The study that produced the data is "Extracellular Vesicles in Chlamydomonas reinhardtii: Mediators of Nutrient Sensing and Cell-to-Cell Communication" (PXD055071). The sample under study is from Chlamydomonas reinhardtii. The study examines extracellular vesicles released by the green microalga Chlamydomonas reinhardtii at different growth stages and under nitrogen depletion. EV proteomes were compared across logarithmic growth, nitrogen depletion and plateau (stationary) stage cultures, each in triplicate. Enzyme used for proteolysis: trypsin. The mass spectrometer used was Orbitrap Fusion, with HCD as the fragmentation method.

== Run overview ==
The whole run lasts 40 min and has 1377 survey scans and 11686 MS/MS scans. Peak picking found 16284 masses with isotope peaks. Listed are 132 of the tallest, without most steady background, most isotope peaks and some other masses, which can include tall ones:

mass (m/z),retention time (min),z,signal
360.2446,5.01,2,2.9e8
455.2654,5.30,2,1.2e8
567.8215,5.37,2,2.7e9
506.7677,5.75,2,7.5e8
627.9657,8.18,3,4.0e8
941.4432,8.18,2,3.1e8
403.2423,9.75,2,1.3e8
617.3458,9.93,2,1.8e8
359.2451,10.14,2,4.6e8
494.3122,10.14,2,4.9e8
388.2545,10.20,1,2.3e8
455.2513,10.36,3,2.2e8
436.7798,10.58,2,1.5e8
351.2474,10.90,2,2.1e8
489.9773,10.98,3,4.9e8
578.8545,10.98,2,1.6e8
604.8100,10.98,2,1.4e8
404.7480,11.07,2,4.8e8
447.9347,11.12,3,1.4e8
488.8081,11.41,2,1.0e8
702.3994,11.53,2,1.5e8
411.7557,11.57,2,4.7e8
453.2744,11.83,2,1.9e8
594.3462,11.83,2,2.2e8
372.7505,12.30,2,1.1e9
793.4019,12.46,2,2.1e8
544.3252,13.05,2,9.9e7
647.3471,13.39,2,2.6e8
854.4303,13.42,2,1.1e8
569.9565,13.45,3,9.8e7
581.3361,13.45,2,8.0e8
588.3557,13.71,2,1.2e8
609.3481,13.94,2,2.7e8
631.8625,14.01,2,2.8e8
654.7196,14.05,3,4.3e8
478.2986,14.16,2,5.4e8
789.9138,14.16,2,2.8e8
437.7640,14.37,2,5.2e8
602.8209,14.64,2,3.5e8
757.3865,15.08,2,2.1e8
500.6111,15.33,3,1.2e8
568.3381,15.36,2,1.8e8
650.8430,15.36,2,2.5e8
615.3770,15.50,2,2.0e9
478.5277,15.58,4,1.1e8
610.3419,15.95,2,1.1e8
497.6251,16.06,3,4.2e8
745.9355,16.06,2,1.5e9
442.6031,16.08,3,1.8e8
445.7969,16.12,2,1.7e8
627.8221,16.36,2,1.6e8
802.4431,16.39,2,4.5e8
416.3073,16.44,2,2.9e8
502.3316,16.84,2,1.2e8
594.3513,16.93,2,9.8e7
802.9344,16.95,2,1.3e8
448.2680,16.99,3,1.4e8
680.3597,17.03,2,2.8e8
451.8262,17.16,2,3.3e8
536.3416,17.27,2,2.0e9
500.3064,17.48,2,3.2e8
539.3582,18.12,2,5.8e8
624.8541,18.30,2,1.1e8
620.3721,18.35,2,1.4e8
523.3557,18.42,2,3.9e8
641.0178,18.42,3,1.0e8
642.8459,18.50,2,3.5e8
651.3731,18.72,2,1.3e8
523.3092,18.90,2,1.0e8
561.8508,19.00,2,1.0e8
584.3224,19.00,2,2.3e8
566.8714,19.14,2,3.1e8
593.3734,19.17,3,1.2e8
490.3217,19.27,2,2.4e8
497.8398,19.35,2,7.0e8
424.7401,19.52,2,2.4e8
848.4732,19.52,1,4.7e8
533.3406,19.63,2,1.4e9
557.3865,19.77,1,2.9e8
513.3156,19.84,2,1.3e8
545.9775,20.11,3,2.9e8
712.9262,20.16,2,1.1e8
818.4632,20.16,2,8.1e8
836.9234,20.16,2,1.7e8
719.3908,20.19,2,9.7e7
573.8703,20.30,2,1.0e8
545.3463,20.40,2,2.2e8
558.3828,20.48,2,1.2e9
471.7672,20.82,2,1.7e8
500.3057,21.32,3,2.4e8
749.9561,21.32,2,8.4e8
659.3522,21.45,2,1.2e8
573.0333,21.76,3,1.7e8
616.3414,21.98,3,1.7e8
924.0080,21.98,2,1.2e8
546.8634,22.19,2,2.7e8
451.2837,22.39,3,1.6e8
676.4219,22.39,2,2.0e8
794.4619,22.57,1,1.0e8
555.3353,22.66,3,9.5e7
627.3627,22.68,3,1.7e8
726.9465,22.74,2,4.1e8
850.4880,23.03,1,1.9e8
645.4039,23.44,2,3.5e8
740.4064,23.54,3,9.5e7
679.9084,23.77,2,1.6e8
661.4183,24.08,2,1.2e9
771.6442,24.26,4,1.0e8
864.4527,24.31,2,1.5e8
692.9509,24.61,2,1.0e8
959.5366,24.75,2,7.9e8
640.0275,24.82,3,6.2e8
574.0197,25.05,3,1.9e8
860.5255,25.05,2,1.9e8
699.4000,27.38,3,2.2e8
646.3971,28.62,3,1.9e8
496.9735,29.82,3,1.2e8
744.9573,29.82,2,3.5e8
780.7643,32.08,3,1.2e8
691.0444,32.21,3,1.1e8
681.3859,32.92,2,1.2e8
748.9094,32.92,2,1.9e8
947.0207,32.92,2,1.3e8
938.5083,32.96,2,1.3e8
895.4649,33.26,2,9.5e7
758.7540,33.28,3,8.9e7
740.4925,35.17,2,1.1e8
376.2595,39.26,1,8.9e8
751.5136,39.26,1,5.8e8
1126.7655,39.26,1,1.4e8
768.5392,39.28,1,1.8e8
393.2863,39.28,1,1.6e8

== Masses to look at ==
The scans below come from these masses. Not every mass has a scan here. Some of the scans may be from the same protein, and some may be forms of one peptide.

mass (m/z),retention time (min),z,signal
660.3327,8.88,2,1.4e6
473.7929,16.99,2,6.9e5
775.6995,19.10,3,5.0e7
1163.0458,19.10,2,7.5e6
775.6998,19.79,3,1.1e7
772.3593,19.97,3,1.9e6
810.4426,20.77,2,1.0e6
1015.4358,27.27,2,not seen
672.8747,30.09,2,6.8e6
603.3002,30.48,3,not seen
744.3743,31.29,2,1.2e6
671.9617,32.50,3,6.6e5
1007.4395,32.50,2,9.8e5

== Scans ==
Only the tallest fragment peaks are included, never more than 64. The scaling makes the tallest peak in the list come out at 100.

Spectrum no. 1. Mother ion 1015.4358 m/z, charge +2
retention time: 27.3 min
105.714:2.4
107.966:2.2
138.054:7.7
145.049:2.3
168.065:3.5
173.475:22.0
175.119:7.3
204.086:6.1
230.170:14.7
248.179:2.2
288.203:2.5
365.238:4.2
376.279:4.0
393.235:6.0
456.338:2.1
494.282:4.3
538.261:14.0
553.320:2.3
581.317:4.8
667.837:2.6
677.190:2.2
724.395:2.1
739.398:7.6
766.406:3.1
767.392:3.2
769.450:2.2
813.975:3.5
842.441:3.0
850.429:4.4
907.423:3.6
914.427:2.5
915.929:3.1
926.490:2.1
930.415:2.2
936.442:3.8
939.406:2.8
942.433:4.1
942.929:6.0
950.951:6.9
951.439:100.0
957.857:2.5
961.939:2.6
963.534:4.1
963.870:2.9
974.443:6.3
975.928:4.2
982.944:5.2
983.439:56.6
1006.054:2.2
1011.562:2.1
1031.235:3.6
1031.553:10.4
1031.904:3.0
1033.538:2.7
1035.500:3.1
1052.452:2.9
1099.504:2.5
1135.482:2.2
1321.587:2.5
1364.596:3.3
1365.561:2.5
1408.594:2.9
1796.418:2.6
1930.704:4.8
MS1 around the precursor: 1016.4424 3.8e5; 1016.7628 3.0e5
Shortlist:
* (tmt)-YTSWM(ox)NAM(ox)MDSFER (low, 50%)
* (tmt)-YTSWM(ox)NAMM(ox)DSFER (low, 40%)
Positional isomers that this scan does not fully resolve.
Protein: Cell wall glycoprotein GP2 (gp2, A1KR25)
Fragment matches for the leading candidate:
175.119 y1
230.170 cleaved tag
365.238 a1
393.235 b1
494.282 b2
538.261 y4
553.320 a3
581.317 b3
739.398 a4
767.392 b4
850.429 b5-CH4SO
914.427 b5
983.439 precursor-CH4SO++
1052.452 y9-CH4SO
1099.504 b7

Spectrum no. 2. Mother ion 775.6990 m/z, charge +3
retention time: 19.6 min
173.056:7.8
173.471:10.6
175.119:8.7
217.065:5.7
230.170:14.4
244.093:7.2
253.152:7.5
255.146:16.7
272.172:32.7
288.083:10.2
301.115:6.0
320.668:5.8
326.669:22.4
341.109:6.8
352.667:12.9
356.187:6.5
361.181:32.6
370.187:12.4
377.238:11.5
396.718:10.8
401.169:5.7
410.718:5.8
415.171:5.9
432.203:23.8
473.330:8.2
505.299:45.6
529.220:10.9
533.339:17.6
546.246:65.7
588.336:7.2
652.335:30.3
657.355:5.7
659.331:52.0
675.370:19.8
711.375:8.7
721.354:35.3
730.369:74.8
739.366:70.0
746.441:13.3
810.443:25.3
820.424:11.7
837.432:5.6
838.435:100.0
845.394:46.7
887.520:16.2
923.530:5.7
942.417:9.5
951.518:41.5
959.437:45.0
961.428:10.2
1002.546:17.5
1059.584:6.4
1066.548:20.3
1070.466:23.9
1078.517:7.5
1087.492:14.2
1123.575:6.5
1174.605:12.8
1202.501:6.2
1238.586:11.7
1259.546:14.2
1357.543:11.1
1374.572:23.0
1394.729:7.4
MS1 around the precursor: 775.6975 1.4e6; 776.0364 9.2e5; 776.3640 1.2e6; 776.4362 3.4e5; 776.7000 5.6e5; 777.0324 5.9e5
Shortlist:
* (tmt)-FQM(ox)SVIN(deam)GDQNDAINC(cam)PR (high, 99%)
Protein: Cell wall glycoprotein GP2 (gp2, A1KR25)
Fragment matches:
173.056 int N(deam)G
175.119 y1
230.170 cleaved tag
244.093 int DQ
255.146 y2-NH3
272.172 y2
288.083 int N(deam)GD
301.115 int GDQ
377.238 b1
401.169 int IN(deam)GD
432.203 y3
505.299 b2
529.220 y4-NH3
546.246 y4
588.336 b3-CH4SO
652.335 b3
659.331 y5
675.370 b4-CH4SO
711.375 a4
721.354 b4-H2O
730.369 y6
739.366 b4
810.443 a5
820.424 b5-H2O
838.435 b5
845.394 y7
887.520 b6-CH4SO
923.530 a6
942.417 y8-NH3
951.518 b6
959.437 y8
1002.546 b7-CH4SO
1066.548 b7
1070.466 y9-NH3
1087.492 y9
1123.575 b8
1174.605 b9-CH4SO
1238.586 b9
1259.546 y11
1357.543 y12-NH3
1374.572 y12

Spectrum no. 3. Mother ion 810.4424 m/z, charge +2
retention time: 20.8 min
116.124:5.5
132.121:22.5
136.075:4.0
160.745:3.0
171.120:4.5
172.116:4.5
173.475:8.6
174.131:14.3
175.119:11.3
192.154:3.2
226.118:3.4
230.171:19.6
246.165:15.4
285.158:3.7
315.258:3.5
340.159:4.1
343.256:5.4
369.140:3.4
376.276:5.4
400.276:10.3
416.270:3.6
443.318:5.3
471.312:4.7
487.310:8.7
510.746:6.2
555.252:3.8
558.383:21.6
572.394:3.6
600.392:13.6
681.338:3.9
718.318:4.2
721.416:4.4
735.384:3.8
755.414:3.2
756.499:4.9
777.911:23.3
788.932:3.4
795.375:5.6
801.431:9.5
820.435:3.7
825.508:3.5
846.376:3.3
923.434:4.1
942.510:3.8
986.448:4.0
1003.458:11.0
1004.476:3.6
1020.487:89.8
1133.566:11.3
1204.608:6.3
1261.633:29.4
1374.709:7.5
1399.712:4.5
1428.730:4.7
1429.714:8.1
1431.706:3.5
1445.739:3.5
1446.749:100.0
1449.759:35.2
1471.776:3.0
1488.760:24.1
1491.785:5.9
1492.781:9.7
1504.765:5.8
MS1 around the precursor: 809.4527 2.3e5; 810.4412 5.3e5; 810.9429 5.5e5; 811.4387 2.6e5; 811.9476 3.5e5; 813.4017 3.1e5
Shortlist: unassigned

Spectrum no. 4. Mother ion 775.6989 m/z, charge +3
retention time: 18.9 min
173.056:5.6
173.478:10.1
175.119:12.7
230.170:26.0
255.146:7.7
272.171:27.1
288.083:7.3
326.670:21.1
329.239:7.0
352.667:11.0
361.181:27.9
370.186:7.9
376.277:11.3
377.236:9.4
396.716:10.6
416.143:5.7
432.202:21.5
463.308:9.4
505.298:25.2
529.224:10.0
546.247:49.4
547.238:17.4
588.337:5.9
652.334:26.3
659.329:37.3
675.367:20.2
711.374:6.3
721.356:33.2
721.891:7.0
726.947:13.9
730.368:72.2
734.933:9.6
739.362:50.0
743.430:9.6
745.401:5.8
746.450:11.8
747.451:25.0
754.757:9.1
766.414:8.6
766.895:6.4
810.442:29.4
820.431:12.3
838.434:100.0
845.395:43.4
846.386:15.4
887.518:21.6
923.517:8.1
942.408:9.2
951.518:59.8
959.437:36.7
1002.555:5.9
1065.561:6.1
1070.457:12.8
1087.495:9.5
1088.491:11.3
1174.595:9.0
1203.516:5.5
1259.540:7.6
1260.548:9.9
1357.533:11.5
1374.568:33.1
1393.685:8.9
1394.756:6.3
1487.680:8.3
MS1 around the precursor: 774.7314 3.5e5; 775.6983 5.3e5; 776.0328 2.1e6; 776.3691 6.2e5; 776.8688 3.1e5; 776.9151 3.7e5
Same precursor as scan 2. Recurring here: that scan's y4, y5, y6, y7, y8, y9, y11 and y12.
Shortlist:
* (tmt)-FQM(ox)SVIN(deam)GDQNDAINC(cam)PR (medium, 70%)
* (tmt)-FQM(ox)SVINGDQ(deam)NDAINC(cam)PR (very low, 20%)
Positional isomers that this scan does not fully resolve.
Protein: Cell wall glycoprotein GP2 (gp2, A1KR25)
Fragment matches for the leading candidate:
173.056 int N(deam)G
175.119 y1
230.170 cleaved tag
255.146 y2-NH3
272.171 y2
288.083 int N(deam)GD
377.236 b1
416.143 int N(deam)GDQ
432.202 y3
505.298 b2
529.224 y4-NH3
546.247 y4
588.337 b3-CH4SO
652.334 b3
659.329 y5
675.367 b4-CH4SO
711.374 a4
721.356 b4-H2O
730.368 y6
739.362 b4
810.442 a5
820.431 b5-H2O
838.434 b5
845.395 y7
887.518 b6-CH4SO
923.517 a6
942.408 y8-NH3
951.518 b6
959.437 y8
1087.495 y9
1088.491 y9 M+1
1174.595 b9-CH4SO
1259.540 y11
1260.548 y11 M+1
1357.533 y12-NH3
1374.568 y12

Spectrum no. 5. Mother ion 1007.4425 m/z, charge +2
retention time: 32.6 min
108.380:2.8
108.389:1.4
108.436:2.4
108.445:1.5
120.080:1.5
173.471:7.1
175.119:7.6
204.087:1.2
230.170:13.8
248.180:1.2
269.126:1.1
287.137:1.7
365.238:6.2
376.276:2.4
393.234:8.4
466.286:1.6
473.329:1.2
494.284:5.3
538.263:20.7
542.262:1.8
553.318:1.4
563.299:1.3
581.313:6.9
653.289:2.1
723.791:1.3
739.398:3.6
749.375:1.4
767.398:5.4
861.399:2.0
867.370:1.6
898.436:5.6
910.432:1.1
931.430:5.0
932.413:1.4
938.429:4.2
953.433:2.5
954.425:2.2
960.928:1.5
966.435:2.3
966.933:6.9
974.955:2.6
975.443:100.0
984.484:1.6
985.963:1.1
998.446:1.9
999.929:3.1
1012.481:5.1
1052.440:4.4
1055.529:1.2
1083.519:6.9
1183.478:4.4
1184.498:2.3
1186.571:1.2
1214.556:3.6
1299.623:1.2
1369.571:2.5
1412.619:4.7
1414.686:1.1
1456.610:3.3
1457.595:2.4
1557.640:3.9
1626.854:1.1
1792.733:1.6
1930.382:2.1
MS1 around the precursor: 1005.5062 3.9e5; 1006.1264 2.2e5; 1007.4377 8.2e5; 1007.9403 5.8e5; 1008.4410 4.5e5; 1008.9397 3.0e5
Shortlist:
* (tmt)-YTSWMNAMM(ox)DSFER (fairly high, 90%)
* (tmt)-YTSWMNAM(ox)MDSFER (very low, 5%)
Positional isomers that this scan does not fully resolve.
Protein: Cell wall glycoprotein GP2 (gp2, A1KR25)
Fragment matches for the leading candidate:
120.080 imm F
175.119 y1
230.170 cleaved tag
287.137 y2-NH3
365.238 a1
393.234 b1
466.286 a2
494.284 b2
538.263 y4
553.318 a3
563.299 b3-H2O
581.313 b3
653.289 y5
739.398 a4
767.398 b4
867.370 y7-CH4SO
898.436 b5
975.443 precursor-CH4SO++
984.484 a6
1012.481 b6
1083.519 b7
1214.556 b8
1369.571 y11-CH4SO
1412.619 b10-CH4SO
1456.610 y12-CH4SO
1557.640 y13-CH4SO

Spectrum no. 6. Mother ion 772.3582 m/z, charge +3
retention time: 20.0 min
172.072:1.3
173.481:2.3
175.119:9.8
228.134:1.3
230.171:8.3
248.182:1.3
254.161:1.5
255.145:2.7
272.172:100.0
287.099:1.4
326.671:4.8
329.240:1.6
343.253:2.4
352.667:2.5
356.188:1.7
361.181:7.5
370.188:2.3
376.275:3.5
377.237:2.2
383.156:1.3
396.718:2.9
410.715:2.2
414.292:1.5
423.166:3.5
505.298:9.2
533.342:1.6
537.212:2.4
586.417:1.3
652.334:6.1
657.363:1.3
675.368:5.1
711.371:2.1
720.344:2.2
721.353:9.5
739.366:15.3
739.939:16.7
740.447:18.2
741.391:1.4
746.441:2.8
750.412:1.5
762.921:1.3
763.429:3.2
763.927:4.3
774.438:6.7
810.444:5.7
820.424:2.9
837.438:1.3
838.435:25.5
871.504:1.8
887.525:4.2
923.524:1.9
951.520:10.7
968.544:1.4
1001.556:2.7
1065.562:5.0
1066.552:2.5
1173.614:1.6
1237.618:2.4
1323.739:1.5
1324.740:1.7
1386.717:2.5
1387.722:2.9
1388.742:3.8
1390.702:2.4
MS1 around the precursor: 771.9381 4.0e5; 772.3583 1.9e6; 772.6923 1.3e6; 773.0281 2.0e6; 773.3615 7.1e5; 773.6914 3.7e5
Relative to scan 2, the neutral mass is about 10.02 Da lighter. Recurring here: that scan's b1, b2, b3, b4, b5, b6, y1 and y2.
Shortlist:
* (tmt)-FQM(ox)SVINGDQNDAINC(triox)PR (fairly high, 90%)
Protein: Cell wall glycoprotein GP2 (gp2, A1KR25)
Fragment matches:
172.072 int NG
175.119 y1
228.134 int IN
230.171 cleaved tag
254.161 y2-H2O
255.145 y2-NH3
272.172 y2
287.099 int NGD
377.237 b1
423.166 y3
505.298 b2
537.212 y4
652.334 b3
675.368 b4-CH4SO
711.371 a4
721.353 b4-H2O
739.366 b4
774.438 b5-CH4SO
810.444 a5
820.424 b5-H2O
838.435 b5
887.525 b6-CH4SO
923.524 a6
951.520 b6
1065.562 b7
1173.614 b9-CH4SO
1237.618 b9

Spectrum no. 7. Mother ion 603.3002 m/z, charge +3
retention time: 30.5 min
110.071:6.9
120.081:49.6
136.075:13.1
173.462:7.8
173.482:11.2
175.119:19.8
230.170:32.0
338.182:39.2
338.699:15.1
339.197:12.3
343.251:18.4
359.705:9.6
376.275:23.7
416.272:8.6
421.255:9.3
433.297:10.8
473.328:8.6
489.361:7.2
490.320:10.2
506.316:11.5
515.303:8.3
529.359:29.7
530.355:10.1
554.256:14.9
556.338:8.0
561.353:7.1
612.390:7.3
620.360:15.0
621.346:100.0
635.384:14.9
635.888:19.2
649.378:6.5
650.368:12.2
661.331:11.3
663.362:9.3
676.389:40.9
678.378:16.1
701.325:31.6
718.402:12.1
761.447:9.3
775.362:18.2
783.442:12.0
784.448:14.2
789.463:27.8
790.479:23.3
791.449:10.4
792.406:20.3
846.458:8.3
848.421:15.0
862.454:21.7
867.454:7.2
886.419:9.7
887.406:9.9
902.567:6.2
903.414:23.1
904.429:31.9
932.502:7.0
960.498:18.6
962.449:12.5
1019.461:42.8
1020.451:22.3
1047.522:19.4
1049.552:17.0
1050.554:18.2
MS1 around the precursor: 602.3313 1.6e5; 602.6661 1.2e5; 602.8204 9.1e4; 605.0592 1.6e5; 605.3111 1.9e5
Shortlist:
* (tmt)-LYN(deam)PAGGGFFTDYR (high, 99%)
Protein: Cell wall glycoprotein GP2 (gp2, A1KR25)
Fragment matches:
120.081 imm F
136.075 imm Y
175.119 y1
230.170 cleaved tag
338.182 y2
343.251 b1
506.316 b2
554.256 y4
621.346 b3
701.325 y5
718.402 b4
846.458 b6
887.406 y7-H2O
932.502 a8
960.498 b8
962.449 y8
1019.461 y9

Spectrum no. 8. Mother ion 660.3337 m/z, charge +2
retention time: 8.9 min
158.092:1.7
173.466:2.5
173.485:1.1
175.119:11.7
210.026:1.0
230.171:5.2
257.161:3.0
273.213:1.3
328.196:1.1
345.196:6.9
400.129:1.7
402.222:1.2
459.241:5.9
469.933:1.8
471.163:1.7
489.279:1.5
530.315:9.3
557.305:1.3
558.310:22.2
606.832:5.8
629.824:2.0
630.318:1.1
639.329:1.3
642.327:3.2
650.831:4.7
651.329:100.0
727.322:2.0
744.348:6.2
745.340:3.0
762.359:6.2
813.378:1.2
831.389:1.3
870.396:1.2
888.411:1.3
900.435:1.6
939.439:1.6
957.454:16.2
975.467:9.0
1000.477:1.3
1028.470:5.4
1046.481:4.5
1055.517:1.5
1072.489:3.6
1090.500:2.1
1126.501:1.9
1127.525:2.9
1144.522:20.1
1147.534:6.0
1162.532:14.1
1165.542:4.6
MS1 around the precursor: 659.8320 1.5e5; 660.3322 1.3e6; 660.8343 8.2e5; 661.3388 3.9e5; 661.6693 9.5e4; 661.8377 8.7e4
Shortlist:
* (tmt)-DGGVP(ox)C(cam)GSAVR (fairly high, 90%)
Protein: Cell wall glycoprotein GP2 (gp2, A1KR25)
Fragment matches:
158.092 y1-NH3
175.119 y1
230.171 cleaved tag
257.161 y2-NH3
328.196 y3-NH3
345.196 b1
402.222 b2
459.241 b3
489.279 y5
530.315 a4
558.310 b4
651.329 precursor-H2O++
744.348 y7-H2O
762.359 y7
813.378 b6-H2O
831.389 b6
870.396 b7-H2O
888.411 b7
900.435 y9-H2O
957.454 y10-H2O
975.467 y10
1028.470 b9-H2O
1046.481 b9

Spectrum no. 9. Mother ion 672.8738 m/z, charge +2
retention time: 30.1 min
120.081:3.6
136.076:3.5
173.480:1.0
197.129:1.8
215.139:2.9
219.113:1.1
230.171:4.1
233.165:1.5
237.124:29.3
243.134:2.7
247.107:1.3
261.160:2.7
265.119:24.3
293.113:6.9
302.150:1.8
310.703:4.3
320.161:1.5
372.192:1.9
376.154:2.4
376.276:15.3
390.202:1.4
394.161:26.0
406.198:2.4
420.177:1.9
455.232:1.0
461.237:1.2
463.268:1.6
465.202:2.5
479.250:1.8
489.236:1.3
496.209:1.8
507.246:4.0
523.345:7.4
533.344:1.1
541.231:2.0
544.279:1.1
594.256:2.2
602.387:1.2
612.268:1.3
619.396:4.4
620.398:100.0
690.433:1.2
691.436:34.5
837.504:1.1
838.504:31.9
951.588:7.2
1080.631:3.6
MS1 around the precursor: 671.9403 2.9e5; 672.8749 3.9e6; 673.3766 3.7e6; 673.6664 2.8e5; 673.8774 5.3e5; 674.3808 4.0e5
Shortlist:
* TYEIFAPFK(tmt) (high, 99%)
Protein: Cell wall glycoprotein GP2 (gp2, A1KR25)
Fragment matches:
120.081 imm F
136.076 imm Y
215.139 int EI-CO
219.113 int FA
230.171 cleaved tag
233.165 int IF-CO
237.124 a2
243.134 int EI
247.107 b2-H2O
261.160 int IF
265.119 b2
293.113 int YE
372.192 int EIF-H2O
376.154 b3-H2O
376.276 y1
390.202 int EIF
394.161 b3
406.198 int YEI
461.237 int EIFA
479.250 a4
489.236 b4-H2O
507.246 b4
523.345 y2
602.387 y3-H2O
620.398 y3
691.436 y4
838.504 y5
951.588 y6
1080.631 y7

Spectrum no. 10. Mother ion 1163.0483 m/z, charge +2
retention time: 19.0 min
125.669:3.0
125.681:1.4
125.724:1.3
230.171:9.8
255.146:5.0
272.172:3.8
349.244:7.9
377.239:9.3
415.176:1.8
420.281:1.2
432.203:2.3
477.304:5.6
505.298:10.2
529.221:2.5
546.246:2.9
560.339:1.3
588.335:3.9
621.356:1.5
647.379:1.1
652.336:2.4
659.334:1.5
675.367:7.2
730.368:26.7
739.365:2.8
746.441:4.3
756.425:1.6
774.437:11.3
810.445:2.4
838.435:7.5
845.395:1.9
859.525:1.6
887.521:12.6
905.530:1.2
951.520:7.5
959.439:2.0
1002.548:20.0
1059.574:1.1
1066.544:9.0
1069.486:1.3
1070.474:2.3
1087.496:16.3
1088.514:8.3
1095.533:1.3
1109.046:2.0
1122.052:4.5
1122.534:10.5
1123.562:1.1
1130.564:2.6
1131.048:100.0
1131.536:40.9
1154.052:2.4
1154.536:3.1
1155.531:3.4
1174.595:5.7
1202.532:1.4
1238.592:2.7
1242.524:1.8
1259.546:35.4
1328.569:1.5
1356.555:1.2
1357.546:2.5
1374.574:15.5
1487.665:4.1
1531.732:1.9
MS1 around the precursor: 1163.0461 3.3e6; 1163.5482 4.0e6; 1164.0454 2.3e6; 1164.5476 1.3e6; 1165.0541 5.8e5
The same neutral mass as scan 2, at another charge. Recurring here: that scan's y4, y5, y6, y7, y8, y9, y11 and y12.
Shortlist:
* (tmt)-FQM(ox)SVIN(deam)GDQNDAINC(cam)PR (high, 99%)
Protein: Cell wall glycoprotein GP2 (gp2, A1KR25)
Fragment matches:
230.171 cleaved tag
255.146 y2-NH3
272.172 y2
349.244 a1
377.239 b1
415.176 y3-NH3
432.203 y3
477.304 a2
505.298 b2
529.221 y4-NH3
546.246 y4
588.335 b3-CH4SO
652.336 b3
659.334 y5
675.367 b4-CH4SO
730.368 y6
739.365 b4
774.437 b5-CH4SO
810.445 a5
838.435 b5
845.395 y7
887.521 b6-CH4SO
951.520 b6
959.439 y8
1002.548 b7-CH4SO
1059.574 b8-CH4SO
1066.544 b7
1069.486 y9-H2O
1070.474 y9-NH3
1087.496 y9
1123.562 b8
1131.048 precursor-CH4SO++
1154.536 precursor-NH3++
1174.595 b9-CH4SO
1202.532 y10
1238.592 b9
1242.524 y11-NH3
1259.546 y11
1356.555 y12-H2O
1357.546 y12-NH3
1374.574 y12
1487.665 y13
1531.732 b12-CH4SO

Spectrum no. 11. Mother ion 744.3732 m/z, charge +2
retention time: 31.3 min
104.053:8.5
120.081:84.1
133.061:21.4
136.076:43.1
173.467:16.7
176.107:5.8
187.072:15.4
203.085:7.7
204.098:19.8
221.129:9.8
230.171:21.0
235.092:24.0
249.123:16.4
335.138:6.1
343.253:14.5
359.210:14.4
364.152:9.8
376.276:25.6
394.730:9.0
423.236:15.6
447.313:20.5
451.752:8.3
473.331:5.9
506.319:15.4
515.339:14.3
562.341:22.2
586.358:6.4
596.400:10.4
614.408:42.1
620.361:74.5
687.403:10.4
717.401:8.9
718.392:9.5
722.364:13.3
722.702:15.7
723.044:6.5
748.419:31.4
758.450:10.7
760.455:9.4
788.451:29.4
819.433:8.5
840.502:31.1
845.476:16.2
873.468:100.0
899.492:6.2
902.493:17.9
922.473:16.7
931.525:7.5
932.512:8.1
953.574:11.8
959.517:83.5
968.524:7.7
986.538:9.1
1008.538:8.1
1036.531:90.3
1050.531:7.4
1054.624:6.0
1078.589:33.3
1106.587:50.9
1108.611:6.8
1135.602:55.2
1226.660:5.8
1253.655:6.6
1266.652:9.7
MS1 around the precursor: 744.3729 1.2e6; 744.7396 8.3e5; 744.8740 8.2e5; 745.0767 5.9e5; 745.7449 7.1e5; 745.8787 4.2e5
Shortlist:
* (tmt)-LYNPAGGGFFTD (high, 99%)
Protein: Cell wall glycoprotein GP2 (gp2, A1KR25)
Fragment matches:
120.081 imm F
136.076 imm Y
230.171 cleaved tag
235.092 y2
343.253 b1
364.152 y3-H2O
506.319 b2
620.361 b3
760.455 a5
788.451 b5
845.476 b6
902.493 b7
931.525 a8
959.517 b8
1078.589 a9
1106.587 b9
1253.655 b10

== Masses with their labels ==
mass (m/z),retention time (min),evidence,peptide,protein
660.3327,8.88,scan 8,(tmt)-DGGVP(ox)C(cam)GSAVR,gp2
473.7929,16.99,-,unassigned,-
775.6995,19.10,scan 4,(tmt)-FQM(ox)SVIN(deam)GDQNDAINC(cam)PR (site uncertain),gp2
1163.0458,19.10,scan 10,(tmt)-FQM(ox)SVIN(deam)GDQNDAINC(cam)PR,gp2
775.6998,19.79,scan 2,(tmt)-FQM(ox)SVIN(deam)GDQNDAINC(cam)PR,gp2
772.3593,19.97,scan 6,(tmt)-FQM(ox)SVINGDQNDAINC(triox)PR,gp2
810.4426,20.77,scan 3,unassigned,-
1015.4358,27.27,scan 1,(tmt)-YTSWM(ox)NAM(ox)MDSFER (site uncertain),gp2
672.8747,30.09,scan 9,TYEIFAPFK(tmt),gp2
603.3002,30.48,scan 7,(tmt)-LYN(deam)PAGGGFFTDYR,gp2
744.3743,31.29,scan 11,(tmt)-LYNPAGGGFFTD,gp2
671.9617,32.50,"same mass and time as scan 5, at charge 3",(tmt)-YTSWMNAMM(ox)DSFER (site uncertain),gp2
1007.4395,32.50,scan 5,(tmt)-YTSWMNAMM(ox)DSFER (site uncertain),gp2

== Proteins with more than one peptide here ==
- Scans 1, 2, 4, 5, 6, 7, 8, 9, 10 and 11: 6 peptides of Cell wall glycoprotein GP2 (gp2, A1KR25). These scans cover residues 823-854, 906-930 and 1071-1079 of its 1226 residues.